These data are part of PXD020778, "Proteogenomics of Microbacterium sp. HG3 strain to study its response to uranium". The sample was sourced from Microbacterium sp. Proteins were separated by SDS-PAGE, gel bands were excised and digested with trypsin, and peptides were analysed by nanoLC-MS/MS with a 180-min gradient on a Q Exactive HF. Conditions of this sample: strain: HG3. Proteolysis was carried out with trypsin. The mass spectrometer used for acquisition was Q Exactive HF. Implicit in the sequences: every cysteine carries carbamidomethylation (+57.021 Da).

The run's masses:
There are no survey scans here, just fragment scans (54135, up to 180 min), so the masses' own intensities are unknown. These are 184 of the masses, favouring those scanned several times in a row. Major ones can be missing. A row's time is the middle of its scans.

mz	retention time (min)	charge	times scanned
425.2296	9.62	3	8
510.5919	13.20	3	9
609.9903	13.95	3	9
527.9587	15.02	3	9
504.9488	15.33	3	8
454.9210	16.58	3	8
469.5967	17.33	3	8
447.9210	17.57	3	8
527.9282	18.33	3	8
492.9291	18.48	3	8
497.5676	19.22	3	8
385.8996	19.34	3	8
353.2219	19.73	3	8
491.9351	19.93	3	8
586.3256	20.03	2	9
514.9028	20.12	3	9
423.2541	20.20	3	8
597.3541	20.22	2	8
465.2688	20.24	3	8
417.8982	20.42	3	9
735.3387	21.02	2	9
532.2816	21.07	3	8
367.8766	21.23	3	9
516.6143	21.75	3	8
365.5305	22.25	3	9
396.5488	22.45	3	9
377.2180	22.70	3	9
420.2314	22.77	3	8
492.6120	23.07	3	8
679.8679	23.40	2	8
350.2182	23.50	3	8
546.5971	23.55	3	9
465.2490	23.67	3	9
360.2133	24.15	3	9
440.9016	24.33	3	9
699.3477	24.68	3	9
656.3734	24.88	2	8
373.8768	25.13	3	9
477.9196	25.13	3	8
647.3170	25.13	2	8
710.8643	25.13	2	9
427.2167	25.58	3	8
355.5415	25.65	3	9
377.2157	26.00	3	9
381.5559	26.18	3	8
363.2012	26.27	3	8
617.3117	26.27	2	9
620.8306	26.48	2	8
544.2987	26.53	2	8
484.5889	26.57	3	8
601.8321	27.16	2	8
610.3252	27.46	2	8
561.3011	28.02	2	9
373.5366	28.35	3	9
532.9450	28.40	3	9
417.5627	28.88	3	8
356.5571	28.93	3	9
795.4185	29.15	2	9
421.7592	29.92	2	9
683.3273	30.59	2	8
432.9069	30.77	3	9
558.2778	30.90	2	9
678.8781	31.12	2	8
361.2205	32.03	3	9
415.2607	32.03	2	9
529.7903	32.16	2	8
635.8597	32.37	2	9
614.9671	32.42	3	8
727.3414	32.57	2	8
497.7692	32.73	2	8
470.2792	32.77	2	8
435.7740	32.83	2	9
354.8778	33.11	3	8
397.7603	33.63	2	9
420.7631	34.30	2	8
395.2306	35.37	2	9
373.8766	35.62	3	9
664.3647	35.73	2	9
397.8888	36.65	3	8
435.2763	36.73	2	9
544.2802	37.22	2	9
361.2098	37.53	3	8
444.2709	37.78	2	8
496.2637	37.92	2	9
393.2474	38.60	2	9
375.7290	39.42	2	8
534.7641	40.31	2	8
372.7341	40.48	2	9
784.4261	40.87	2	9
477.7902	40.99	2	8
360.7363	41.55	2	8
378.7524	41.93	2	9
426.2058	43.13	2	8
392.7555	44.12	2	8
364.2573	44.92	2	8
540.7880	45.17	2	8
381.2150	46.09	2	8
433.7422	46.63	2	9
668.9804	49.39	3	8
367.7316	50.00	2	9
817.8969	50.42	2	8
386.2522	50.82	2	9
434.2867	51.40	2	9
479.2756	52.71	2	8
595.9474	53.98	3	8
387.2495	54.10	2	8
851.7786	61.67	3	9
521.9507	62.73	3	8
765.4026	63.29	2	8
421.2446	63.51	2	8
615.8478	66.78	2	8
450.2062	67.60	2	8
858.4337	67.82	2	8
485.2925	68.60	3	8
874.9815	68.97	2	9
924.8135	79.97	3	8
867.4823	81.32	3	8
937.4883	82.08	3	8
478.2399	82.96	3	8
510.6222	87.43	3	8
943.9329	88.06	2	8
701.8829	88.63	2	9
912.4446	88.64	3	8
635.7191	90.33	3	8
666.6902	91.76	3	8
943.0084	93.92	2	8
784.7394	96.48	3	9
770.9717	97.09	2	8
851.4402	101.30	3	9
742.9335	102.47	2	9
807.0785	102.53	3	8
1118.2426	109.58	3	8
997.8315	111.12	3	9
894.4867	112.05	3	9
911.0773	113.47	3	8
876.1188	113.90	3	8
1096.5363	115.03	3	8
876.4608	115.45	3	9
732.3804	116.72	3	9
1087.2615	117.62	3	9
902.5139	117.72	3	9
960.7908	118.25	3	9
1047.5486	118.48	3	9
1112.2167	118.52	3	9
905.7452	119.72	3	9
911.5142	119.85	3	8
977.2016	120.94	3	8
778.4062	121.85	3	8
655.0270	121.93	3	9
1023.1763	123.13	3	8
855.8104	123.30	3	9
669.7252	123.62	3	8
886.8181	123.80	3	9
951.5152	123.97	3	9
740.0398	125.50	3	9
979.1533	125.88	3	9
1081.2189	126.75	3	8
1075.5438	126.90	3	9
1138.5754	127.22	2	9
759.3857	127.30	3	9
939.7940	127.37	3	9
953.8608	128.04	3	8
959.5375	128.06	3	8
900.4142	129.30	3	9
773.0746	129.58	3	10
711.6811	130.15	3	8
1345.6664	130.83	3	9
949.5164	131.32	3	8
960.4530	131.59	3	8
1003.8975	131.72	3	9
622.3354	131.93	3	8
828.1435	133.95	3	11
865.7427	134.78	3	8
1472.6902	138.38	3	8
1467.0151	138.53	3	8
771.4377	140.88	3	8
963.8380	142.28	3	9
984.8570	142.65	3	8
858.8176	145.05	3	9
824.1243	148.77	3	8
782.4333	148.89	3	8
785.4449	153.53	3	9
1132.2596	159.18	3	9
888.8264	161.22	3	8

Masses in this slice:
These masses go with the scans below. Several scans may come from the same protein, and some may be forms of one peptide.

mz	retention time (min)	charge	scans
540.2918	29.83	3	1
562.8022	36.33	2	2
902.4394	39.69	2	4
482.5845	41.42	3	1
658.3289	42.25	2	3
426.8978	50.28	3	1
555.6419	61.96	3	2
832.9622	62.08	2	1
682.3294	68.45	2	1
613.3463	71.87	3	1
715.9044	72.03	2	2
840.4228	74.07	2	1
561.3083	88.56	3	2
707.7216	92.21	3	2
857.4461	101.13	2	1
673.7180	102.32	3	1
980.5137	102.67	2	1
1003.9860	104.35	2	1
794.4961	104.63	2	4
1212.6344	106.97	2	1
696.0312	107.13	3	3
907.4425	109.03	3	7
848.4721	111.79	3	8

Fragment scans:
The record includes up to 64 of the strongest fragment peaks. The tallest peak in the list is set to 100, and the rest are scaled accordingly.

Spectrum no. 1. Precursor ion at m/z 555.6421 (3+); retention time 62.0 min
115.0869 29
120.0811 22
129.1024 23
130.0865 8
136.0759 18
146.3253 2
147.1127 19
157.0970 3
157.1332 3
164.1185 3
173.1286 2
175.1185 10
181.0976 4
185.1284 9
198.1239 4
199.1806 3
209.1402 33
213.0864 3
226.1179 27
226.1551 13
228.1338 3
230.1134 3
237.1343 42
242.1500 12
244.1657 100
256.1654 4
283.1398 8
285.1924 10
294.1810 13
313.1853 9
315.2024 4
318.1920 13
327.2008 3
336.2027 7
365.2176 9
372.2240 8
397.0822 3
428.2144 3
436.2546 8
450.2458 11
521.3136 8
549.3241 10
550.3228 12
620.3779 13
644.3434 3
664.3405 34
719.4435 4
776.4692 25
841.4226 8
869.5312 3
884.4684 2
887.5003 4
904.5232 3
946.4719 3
ID: HVVGGVDPQGVALAAFK
Match confidence: 99%
Close rivals: none close
Identified fragments:
m/z 147.11: y1
m/z 294.18: y2
m/z 365.22: y3
m/z 436.25: y4
m/z 620.38: y6
m/z 719.44: y7
m/z 776.47: y8
m/z 904.52: y9
m/z 237.13: b2
m/z 336.20: b3
m/z 450.25: b5
m/z 664.34: b7
m/z 946.47: b10
m/z 129.10: y1-H2O
m/z 130.09: y1-NH3
m/z 887.50: y9-NH3
m/z 318.19: b3-H2O
m/z 209.14: a2
m/z 157.10: internal-VG
m/z 157.13: internal-AL-CO
m/z 185.13: internal-AL
m/z 198.12: internal-PQ-CO
m/z 213.09: internal-DP
m/z 226.12: internal-PQ
m/z 228.13: internal-GVA
m/z 256.17: internal-VVG
m/z 283.14: internal-PQG
m/z 313.19: internal-VVGG
m/z 327.20: internal-ALAA
m/z 120.08: imm. F

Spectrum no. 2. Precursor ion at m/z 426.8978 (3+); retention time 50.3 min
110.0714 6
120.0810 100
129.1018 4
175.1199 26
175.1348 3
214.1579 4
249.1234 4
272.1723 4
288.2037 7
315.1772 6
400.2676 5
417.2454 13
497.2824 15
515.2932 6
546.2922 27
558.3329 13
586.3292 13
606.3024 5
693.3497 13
ID: RSALSAFEELR
Match confidence: 99%
Close rivals: none close
Identified fragments:
m/z 175.12: y1
m/z 288.20: y2
m/z 417.25: y3
m/z 546.29: y4
m/z 693.35: y5
m/z 315.18: b3
m/z 515.29: b5
m/z 586.33: b6
m/z 497.28: b5-H2O
m/z 558.33: a6
m/z 120.08: imm. F

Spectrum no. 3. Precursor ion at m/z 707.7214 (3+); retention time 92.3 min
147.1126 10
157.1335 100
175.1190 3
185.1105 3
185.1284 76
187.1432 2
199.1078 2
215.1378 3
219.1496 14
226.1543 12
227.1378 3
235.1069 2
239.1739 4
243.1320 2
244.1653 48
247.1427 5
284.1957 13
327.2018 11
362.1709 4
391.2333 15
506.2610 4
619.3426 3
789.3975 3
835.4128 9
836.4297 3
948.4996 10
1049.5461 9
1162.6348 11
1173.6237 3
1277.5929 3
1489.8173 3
ID: AIVFDSPTKLTLESLDFPK
Match confidence: 99%
Close rivals: none close
Identified fragments:
m/z 147.11: y1
m/z 244.17: y2
m/z 391.23: y3
m/z 506.26: y4
m/z 619.34: y5
m/z 835.41: y7
m/z 948.50: y8
m/z 1049.55: y9
m/z 1162.63: y10
m/z 185.13: b2
m/z 284.20: b3
m/z 226.15: y2-H2O
m/z 227.14: y2-NH3
m/z 157.13: a2
m/z 187.14: internal-LT-CO
m/z 199.11: internal-PT
m/z 215.14: internal-LT
m/z 219.15: internal-VF-CO
m/z 243.13: internal-LE
m/z 247.14: internal-VF
m/z 327.20: internal-PTK
m/z 362.17: internal-VFD

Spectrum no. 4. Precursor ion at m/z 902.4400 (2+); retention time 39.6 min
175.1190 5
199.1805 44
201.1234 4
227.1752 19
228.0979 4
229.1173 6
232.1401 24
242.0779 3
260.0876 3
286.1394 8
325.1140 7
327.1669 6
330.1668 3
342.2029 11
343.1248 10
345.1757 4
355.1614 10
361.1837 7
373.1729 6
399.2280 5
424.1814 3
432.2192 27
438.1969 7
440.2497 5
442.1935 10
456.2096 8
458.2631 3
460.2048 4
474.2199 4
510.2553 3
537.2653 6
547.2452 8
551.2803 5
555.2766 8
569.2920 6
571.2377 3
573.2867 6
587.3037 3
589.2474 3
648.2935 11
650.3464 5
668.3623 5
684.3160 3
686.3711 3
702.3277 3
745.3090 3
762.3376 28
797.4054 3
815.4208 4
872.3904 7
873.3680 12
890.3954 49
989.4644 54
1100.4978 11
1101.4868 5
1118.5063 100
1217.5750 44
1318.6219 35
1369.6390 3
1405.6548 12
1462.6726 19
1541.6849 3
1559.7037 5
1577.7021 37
ID: ILDGSTVEVQNTDAEGR
Match confidence: 99%
Close rivals: none close
Identified fragments:
m/z 175.12: y1
m/z 232.14: y2
m/z 361.18: y3
m/z 432.22: y4
m/z 547.25: y5
m/z 648.29: y6
m/z 762.34: y7
m/z 890.40: y8
m/z 989.46: y9
m/z 1118.51: y10
m/z 1217.58: y11
m/z 1318.62: y12
m/z 1405.65: y13
m/z 1462.67: y14
m/z 1577.70: y15
m/z 227.18: b2
m/z 342.20: b3
m/z 399.23: b4
m/z 587.30: b6
m/z 686.37: b7
m/z 815.42: b8
m/z 745.31: y7-NH3
m/z 872.39: y8-H2O
m/z 873.37: y8-NH3
m/z 1100.50: y10-H2O
m/z 1101.49: y10-NH3
m/z 1559.70: y15-H2O
m/z 569.29: b6-H2O
m/z 668.36: b7-H2O
m/z 797.41: b8-H2O
m/z 199.18: a2
m/z 201.12: internal-TV
m/z 229.12: internal-LD
m/z 242.08: internal-DGS-H2O
m/z 260.09: internal-DGS
m/z 286.14: internal-LDG
m/z 330.17: internal-TVE
m/z 345.18: internal-GSTV
m/z 373.17: internal-LDGS

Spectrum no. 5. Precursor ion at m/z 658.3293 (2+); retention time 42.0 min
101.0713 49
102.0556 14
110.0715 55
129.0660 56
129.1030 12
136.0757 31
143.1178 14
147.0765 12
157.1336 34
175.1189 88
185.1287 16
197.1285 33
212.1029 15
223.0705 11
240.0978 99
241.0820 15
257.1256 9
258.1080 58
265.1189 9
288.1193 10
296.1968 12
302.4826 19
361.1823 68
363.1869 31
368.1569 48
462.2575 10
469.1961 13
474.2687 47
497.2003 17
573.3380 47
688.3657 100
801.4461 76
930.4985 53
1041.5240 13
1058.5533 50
ID: EQQELDVIGER
Match confidence: 99%
Close rivals: none close
Identified fragments:
m/z 175.12: y1
m/z 361.18: y3
m/z 474.27: y4
m/z 573.34: y5
m/z 688.37: y6
m/z 801.45: y7
m/z 930.50: y8
m/z 1058.55: y9
m/z 258.11: b2
m/z 1041.52: y9-NH3
m/z 240.10: b2-H2O
m/z 241.08: b2-NH3
m/z 368.16: b3-H2O
m/z 497.20: b4-H2O
m/z 102.06: a1
m/z 257.13: internal-QQ
m/z 101.07: imm. Q

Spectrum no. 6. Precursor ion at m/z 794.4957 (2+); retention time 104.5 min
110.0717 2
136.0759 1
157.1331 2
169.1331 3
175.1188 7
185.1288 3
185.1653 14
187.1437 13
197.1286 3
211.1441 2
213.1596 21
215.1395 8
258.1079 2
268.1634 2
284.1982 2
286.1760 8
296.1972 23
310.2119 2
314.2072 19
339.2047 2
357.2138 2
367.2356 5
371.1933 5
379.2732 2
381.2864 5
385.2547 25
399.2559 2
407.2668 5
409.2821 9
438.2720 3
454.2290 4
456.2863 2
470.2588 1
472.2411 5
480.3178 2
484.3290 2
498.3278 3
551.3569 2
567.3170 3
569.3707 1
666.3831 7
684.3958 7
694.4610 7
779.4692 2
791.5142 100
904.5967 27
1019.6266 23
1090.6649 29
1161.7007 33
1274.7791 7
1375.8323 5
ID: VLTIAADLPPLVPLR
Match confidence: 99%
Close rivals: none close
Identified fragments:
m/z 175.12: y1
m/z 385.25: y3
m/z 484.33: y4
m/z 694.46: y6
m/z 791.51: y7
m/z 904.60: y8
m/z 1019.63: y9
m/z 1090.66: y10
m/z 1161.70: y11
m/z 1274.78: y12
m/z 1375.83: y13
m/z 213.16: b2
m/z 314.21: b3
m/z 498.33: b5
m/z 569.37: b6
m/z 684.40: b7
m/z 296.20: b3-H2O
m/z 409.28: b4-H2O
m/z 480.32: b5-H2O
m/z 551.36: b6-H2O
m/z 666.38: b7-H2O
m/z 779.47: b8-H2O
m/z 185.17: a2
m/z 157.13: internal-IA-CO
m/z 169.13: internal-VP-CO
m/z 185.13: internal-IA
m/z 187.14: internal-LT-CO
m/z 197.13: internal-VP
m/z 211.14: internal-LP
m/z 215.14: internal-LT
m/z 258.11: internal-AAD
m/z 268.16: internal-TIA-H2O
m/z 286.18: internal-TIA
m/z 310.21: internal-PLV
m/z 357.21: internal-TIAA
m/z 371.19: internal-IAAD
m/z 407.27: internal-PPLV

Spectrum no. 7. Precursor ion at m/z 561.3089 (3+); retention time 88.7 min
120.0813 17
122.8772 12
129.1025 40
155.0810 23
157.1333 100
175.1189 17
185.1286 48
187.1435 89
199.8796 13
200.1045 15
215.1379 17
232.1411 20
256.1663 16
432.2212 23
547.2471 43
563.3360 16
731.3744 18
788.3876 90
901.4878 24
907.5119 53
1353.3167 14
ID: AIAAGAAGVVIGALDAEGR
Match confidence: 90%
Close rivals: none close
Identified fragments:
m/z 175.12: y1
m/z 232.14: y2
m/z 432.22: y4
m/z 547.25: y5
m/z 731.37: y7
m/z 788.39: y8
m/z 901.49: y9
m/z 185.13: b2
m/z 256.17: b3
m/z 157.13: a2
m/z 200.10: internal-AAG

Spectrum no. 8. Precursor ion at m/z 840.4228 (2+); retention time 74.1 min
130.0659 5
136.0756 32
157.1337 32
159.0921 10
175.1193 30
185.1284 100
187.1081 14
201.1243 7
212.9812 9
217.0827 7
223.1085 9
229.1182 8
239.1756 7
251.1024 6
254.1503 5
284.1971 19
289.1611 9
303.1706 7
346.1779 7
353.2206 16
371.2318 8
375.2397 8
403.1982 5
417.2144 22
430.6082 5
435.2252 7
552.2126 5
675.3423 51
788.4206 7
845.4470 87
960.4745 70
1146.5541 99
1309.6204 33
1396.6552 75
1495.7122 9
ID: IAVSYWDGLGNETVR
Match confidence: 99%
Close rivals: none close
Identified fragments:
m/z 175.12: y1
m/z 375.24: y3
m/z 675.34: y6
m/z 788.42: y7
m/z 845.45: y8
m/z 960.47: y9
m/z 1146.55: y10
m/z 1309.62: y11
m/z 1396.66: y12
m/z 1495.71: y13
m/z 185.13: b2
m/z 284.20: b3
m/z 371.23: b4
m/z 353.22: b4-H2O
m/z 157.13: a2
m/z 187.11: internal-VS
m/z 201.12: internal-TV
m/z 223.11: internal-SY-CO
m/z 251.10: internal-SY
m/z 552.21: internal-SYWD
m/z 136.08: imm. Y
m/z 159.09: imm. W

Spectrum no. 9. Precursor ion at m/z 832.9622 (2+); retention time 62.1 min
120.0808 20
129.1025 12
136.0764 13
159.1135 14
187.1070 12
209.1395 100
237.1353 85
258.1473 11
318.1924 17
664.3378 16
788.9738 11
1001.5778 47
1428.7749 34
ID: HVVGGVDPQGVALAAFK
Match confidence: 60%
Close rivals: something else (40%)
Identified fragments:
m/z 1001.58: y10
m/z 1428.77: y15
m/z 237.14: b2
m/z 664.34: b7
m/z 129.10: y1-H2O
m/z 318.19: b3-H2O
m/z 209.14: a2
m/z 120.08: imm. F

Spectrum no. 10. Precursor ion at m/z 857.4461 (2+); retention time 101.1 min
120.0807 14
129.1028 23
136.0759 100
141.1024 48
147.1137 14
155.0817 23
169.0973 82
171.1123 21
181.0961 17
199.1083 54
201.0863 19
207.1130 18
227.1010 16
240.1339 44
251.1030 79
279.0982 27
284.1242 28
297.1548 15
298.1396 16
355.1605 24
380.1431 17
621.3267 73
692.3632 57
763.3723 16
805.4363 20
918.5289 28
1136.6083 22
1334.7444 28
ID: DYTPTFALIAPDVYK
Match confidence: 90%
Close rivals: none close
Identified fragments:
m/z 147.11: y1
m/z 621.33: y5
m/z 692.36: y6
m/z 805.44: y7
m/z 918.53: y8
m/z 1334.74: y12
m/z 279.10: b2
m/z 380.14: b3
m/z 129.10: y1-H2O
m/z 251.10: a2
m/z 141.10: internal-AP-CO
m/z 169.10: internal-AP
m/z 171.11: internal-TP-CO
m/z 181.10: internal-TP-H2O
m/z 199.11: internal-TP
m/z 284.12: internal-APD
m/z 120.08: imm. F
m/z 136.08: imm. Y

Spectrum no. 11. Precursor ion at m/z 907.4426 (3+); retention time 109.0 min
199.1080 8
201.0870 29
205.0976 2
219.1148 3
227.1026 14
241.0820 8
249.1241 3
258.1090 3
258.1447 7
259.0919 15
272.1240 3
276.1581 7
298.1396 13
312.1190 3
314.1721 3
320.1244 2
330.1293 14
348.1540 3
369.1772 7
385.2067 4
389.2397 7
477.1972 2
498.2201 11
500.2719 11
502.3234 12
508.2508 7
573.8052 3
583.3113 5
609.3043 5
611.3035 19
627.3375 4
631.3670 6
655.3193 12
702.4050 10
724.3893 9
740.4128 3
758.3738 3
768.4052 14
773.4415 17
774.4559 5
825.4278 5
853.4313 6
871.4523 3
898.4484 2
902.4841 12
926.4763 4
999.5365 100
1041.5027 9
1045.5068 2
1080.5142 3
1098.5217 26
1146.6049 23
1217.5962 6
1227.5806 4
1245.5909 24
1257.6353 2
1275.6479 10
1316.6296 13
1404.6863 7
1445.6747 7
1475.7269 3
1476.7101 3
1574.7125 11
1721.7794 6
ID: AEGLHFLGTDGFAEEFPEAAELIEK
Match confidence: 99%
Close rivals: none close
Identified fragments:
m/z 276.16: y2
m/z 389.24: y3
m/z 502.32: y4
m/z 631.37: y5
m/z 702.41: y6
m/z 773.44: y7
m/z 902.48: y8
m/z 999.54: y9
m/z 500.27: y9++
m/z 1146.60: y10
m/z 573.81: y10++
m/z 1275.65: y11
m/z 1404.69: y12
m/z 1475.73: y13
m/z 201.09: b2
m/z 258.11: b3
m/z 508.25: b5
m/z 655.32: b6
m/z 768.41: b7
m/z 825.43: b8
m/z 926.48: b9
m/z 1041.50: b10
m/z 1098.52: b11
m/z 1245.59: b12
m/z 1316.63: b13
m/z 1445.67: b14
m/z 1574.71: b15
m/z 1721.78: b16
m/z 258.14: y2-H2O
m/z 1257.64: y11-H2O
m/z 1080.51: b11-H2O
m/z 1227.58: b12-H2O
m/z 740.41: a7
m/z 1217.60: a12
m/z 199.11: internal-PE-CO
m/z 205.10: internal-GF
m/z 219.11: internal-FA
m/z 227.10: internal-PE
m/z 241.08: internal-EE-H2O
m/z 259.09: internal-EE
m/z 272.12: internal-EAA
m/z 298.14: internal-PEA
m/z 312.12: internal-AEE-H2O
m/z 314.17: internal-AEL
m/z 320.12: internal-DGF
m/z 330.13: internal-AEE
m/z 348.15: internal-FAE
m/z 369.18: internal-PEAA
m/z 385.21: internal-AAEL
m/z 477.20: internal-FAEE
m/z 498.22: internal-PEAAE
m/z 611.30: internal-PEAAEL

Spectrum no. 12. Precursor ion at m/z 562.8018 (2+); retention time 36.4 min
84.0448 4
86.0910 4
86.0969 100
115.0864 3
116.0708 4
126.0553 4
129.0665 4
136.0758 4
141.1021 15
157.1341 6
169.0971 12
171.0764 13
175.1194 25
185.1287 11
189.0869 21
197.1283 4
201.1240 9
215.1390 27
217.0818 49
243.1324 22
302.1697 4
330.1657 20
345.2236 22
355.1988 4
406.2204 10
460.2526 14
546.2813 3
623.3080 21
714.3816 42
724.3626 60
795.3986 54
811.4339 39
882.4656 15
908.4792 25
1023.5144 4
ID: ELAPPAEIER
Match confidence: 99%
Close rivals: none close
Identified fragments:
m/z 175.12: y1
m/z 546.28: y4
m/z 714.38: y6
m/z 811.43: y7
m/z 406.22: y7++
m/z 882.47: y8
m/z 243.13: b2
m/z 215.14: a2
m/z 141.10: internal-AP-CO
m/z 157.13: internal-LA-CO
m/z 169.10: internal-AP
m/z 185.13: internal-LA
m/z 84.04: imm. E-H2O
m/z 86.10: imm. L/I
Another precursor seems to contribute: TDLATYDAVR, charge 2, m/z 562.78; its peaks: b2 217.08, b3 330.17, y3 345.22, y4 460.25, y6 724.36, y7 795.40, y9 1023.51

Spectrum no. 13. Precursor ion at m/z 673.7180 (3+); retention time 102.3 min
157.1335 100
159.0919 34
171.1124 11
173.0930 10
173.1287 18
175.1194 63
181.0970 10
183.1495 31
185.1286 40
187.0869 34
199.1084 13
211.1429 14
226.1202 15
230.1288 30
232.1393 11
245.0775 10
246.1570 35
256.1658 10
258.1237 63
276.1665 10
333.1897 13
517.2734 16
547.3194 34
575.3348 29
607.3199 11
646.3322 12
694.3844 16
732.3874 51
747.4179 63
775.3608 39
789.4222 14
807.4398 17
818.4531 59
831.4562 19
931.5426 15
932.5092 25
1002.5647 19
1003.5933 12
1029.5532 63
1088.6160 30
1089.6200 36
ID: LAAVHDVTPIAIATAWITR
Match confidence: 99%
Close rivals: none close
Identified fragments:
m/z 175.12: y1
m/z 276.17: y2
m/z 575.33: y4
m/z 747.42: y6
m/z 818.45: y7
m/z 931.54: y8
m/z 1002.56: y9
m/z 185.13: b2
m/z 256.17: b3
m/z 607.32: b6
m/z 807.44: b8
m/z 1088.62: b11
m/z 789.42: b8-H2O
m/z 157.13: a2
m/z 171.11: internal-AV
m/z 173.09: internal-AT
m/z 181.10: internal-TP-H2O
m/z 183.15: internal-PI-CO
m/z 199.11: internal-TP
m/z 211.14: internal-PI
m/z 230.13: internal-AW-CO
m/z 258.12: internal-AW
m/z 159.09: imm. W
m/z 1089.62: b11 13C

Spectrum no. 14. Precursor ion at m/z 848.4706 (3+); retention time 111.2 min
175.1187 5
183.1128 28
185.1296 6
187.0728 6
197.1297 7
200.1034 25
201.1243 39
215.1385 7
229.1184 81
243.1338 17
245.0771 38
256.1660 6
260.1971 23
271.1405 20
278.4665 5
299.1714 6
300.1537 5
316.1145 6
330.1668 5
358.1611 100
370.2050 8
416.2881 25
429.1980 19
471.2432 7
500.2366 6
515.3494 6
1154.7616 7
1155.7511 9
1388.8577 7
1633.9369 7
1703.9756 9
ID: LDELAAQVAEDYAGKDLLLVGVLK
Match confidence: 90%
Close rivals: none close
Identified fragments:
m/z 260.20: y2
m/z 416.29: y4
m/z 515.35: y5
m/z 1154.76: y11
m/z 1388.86: y13
m/z 1703.98: y16
m/z 229.12: b2
m/z 358.16: b3
m/z 471.24: b4
m/z 201.12: a2
m/z 330.17: a3
m/z 185.13: internal-LA
m/z 200.10: internal-AQ
m/z 215.14: internal-EL-CO
m/z 243.13: internal-EL
m/z 245.08: internal-DE
m/z 256.17: internal-LAA
m/z 271.14: internal-AAQ
m/z 299.17: internal-AQV
m/z 300.15: internal-VAE
m/z 316.11: internal-AED
m/z 429.20: internal-DELA

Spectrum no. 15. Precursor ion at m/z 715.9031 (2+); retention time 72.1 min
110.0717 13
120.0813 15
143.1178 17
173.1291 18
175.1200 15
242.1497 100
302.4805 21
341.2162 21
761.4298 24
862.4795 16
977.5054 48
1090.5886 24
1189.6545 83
ID: IQVIDTPYNLVR
Match confidence: 99%
Close rivals: none close
Identified fragments:
m/z 175.12: y1
m/z 761.43: y6
m/z 862.48: y7
m/z 977.51: y8
m/z 1090.59: y9
m/z 1189.65: y10
m/z 242.15: b2
m/z 341.22: b3

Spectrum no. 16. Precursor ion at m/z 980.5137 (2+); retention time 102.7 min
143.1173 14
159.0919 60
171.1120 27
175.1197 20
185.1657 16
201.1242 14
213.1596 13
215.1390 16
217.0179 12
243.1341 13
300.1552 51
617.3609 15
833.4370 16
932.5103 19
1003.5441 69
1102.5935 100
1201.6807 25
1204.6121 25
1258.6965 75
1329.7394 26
ID: LEWSDAGVVAVTDELTVR
Match confidence: 90%
Close rivals: none close
Identified fragments:
m/z 175.12: y1
m/z 617.36: y5
m/z 833.44: y7
m/z 932.51: y8
m/z 1003.54: y9
m/z 1201.68: y11
m/z 1258.70: y12
m/z 1329.74: y13
m/z 243.13: b2
m/z 215.14: a2
m/z 143.12: internal-VA-CO
m/z 171.11: internal-VA
m/z 201.12: internal-VT
m/z 159.09: imm. W

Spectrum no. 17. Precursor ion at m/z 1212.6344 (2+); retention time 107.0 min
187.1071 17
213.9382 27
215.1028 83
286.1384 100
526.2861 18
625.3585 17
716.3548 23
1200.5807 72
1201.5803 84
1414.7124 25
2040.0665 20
ID: DVAVPLSDLVTLPQSATPDDIEK with an M+1 precursor
Match confidence: 60%
Close rivals: something else (40%)
Identified fragments:
m/z 716.35: y6
m/z 1200.58: y11
m/z 1414.71: y13
m/z 215.10: b2
m/z 286.14: b3
m/z 187.11: a2
m/z 526.29: internal-PLSDL
m/z 625.36: internal-PLSDLV
m/z 1201.58: y11 13C

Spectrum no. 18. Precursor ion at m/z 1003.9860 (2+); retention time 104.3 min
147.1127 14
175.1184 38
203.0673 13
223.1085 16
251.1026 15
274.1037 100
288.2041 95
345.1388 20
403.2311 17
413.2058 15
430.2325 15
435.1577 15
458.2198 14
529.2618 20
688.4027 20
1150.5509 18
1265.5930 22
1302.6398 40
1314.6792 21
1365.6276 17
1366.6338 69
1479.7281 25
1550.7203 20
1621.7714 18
ID: SDALAALTDEGM[Oxidation]QALTDLR
Match confidence: 98%
Close rivals: none close
Identified fragments:
m/z 175.12: y1
m/z 288.20: y2
m/z 403.23: y3
m/z 688.40: y6
m/z 1365.63: y12
m/z 203.07: b2
m/z 274.10: b3
m/z 458.22: b5
m/z 529.26: b6
m/z 430.23: a5

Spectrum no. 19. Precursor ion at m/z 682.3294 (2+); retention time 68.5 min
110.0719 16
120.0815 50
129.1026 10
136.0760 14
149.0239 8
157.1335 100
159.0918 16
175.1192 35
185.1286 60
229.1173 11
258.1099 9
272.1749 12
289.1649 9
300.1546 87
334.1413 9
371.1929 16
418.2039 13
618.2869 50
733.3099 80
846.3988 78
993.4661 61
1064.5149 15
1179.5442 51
ID: ALDAFLDAEEGGR
Match confidence: 99%
Close rivals: none close
Identified fragments:
m/z 175.12: y1
m/z 289.16: y3
m/z 418.20: y4
m/z 618.29: y6
m/z 733.31: y7
m/z 846.40: y8
m/z 993.47: y9
m/z 1064.51: y10
m/z 1179.54: y11
m/z 185.13: b2
m/z 300.15: b3
m/z 371.19: b4
m/z 157.13: a2
m/z 229.12: internal-LD
m/z 334.14: internal-DAF
m/z 120.08: imm. F

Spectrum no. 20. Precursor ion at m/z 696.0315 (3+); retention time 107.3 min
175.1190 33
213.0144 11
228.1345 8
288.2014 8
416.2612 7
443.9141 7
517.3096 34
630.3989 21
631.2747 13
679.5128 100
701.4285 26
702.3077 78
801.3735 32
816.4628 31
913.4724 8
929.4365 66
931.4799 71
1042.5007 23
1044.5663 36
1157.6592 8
ID: RTDEEAVQLLDDALTQLR
Match confidence: 99%
Close rivals: none close
Identified fragments:
m/z 175.12: y1
m/z 288.20: y2
m/z 416.26: y3
m/z 517.31: y4
m/z 630.40: y5
m/z 701.43: y6
m/z 816.46: y7
m/z 931.48: y8
m/z 1044.57: y9
m/z 1157.66: y10
m/z 631.27: b5
m/z 702.31: b6
m/z 801.37: b7
m/z 929.44: b8
m/z 1042.50: b9
m/z 913.47: y8-H2O
m/z 228.13: internal-VQ

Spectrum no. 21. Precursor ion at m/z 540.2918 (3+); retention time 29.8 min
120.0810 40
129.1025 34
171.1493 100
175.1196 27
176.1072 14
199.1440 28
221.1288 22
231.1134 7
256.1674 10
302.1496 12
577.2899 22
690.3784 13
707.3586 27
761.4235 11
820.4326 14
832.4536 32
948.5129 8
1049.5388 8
ID: VVGVGSATQLADAM[Oxidation]KR
Match confidence: 90%
Close rivals: none close
Identified fragments:
m/z 175.12: y1
m/z 707.36: y6
m/z 820.43: y7
m/z 1049.54: y9
m/z 199.14: b2
m/z 256.17: b3
m/z 171.15: a2

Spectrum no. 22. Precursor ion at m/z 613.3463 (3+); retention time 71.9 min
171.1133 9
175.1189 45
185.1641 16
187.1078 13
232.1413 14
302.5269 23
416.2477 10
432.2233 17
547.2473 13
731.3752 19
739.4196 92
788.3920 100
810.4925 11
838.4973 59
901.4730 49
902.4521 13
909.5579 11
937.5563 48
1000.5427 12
Compared with scan 7, the neutral mass is about 156.11 Da heavier. The peaks in common include that scan's y1, y2, y4, y5, y7, y8 and y9.
ID: RAIAAGAAGVVIGALDAEGR
Match confidence: 90%
Close rivals: none close
Identified fragments:
m/z 175.12: y1
m/z 232.14: y2
m/z 432.22: y4
m/z 547.25: y5
m/z 731.38: y7
m/z 788.39: y8
m/z 901.47: y9
m/z 1000.54: y10
m/z 739.42: b9
m/z 838.50: b10
m/z 937.56: b11
m/z 810.49: a10
m/z 909.56: a11
m/z 171.11: internal-IG

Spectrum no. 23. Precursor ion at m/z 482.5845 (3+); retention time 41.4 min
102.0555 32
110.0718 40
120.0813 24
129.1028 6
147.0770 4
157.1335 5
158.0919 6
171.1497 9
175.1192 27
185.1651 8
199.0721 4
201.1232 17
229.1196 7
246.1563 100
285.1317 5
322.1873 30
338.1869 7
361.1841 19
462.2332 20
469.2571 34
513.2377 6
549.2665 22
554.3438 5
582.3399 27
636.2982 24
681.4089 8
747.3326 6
ID: ALHFLVESSTDAR
Match confidence: 99%
Close rivals: none close
Identified fragments:
m/z 175.12: y1
m/z 246.16: y2
m/z 361.18: y3
m/z 462.23: y4
m/z 549.27: y5
m/z 636.30: y6
m/z 322.19: b3
m/z 469.26: b4
m/z 582.34: b5
m/z 681.41: b6
m/z 158.09: y1-NH3
m/z 747.33: y7-H2O
m/z 157.13: a2
m/z 554.34: a5
m/z 201.12: internal-VE-CO
m/z 229.12: internal-VE
m/z 102.06: imm. E
m/z 110.07: imm. H
m/z 120.08: imm. F

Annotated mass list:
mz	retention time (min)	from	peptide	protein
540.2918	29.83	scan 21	VVGVGSATQLADAM[Oxidation]KR	-
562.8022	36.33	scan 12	ELAPPAEIER	Polyphosphate kinase 2 family protein (A0ACD4B4C7)
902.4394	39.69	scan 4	ILDGSTVEVQNTDAEGR	-
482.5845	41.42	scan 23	ALHFLVESSTDAR	-
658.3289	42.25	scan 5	EQQELDVIGER	-
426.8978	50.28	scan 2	RSALSAFEELR	-
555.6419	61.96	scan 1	HVVGGVDPQGVALAAFK	Polyphosphate kinase 2 family protein (A0ACD4B4C7)
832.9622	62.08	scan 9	HVVGGVDPQGVALAAFK (uncertain)	Polyphosphate kinase 2 family protein (A0ACD4B4C7), if the peptide is right
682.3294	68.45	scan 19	ALDAFLDAEEGGR	-
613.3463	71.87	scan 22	RAIAAGAAGVVIGALDAEGR	cutC
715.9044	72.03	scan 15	IQVIDTPYNLVR	-
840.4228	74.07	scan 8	IAVSYWDGLGNETVR	RNA polymerase-binding protein RbpA (A0ACD4BAJ0)
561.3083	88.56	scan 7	AIAAGAAGVVIGALDAEGR	cutC
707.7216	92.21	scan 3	AIVFDSPTKLTLESLDFPK	-
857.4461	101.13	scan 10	DYTPTFALIAPDVYK	-
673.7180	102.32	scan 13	LAAVHDVTPIAIATAWITR	-
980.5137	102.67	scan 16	LEWSDAGVVAVTDELTVR	-
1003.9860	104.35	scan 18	SDALAALTDEGM[Oxidation]QALTDLR	-
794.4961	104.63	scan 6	VLTIAADLPPLVPLR	-
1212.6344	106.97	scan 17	DVAVPLSDLVTLPQSATPDDIEK with an M+1 precursor (uncertain)	-
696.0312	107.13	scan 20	RTDEEAVQLLDDALTQLR	RNA polymerase-binding protein RbpA (A0ACD4BAJ0)
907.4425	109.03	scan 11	AEGLHFLGTDGFAEEFPEAAELIEK	-
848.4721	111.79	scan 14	LDELAAQVAEDYAGKDLLLVGVLK	-

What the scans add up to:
- Scans 1 and 12: 2 peptides of Polyphosphate kinase 2 family protein (NMQ05_14785, A0ACD4B4C7, Microbacterium maritypicum). These scans cover residues 85-101 and 144-153 of its 280 residues. Scan 9 may belong here too.
- Scans 7 and 22: 2 peptides of PF03932 family protein CutC (cutC, A0AAJ5VAC6, Microbacterium maritypicum). These scans cover residues 87-106 of its 245 residues.
- Scans 8 and 20: 2 peptides of RNA polymerase-binding protein RbpA (NMQ05_07485, A0ACD4BAJ0, Microbacterium maritypicum). These scans cover residues 30-44 and 95-112 of its 117 residues.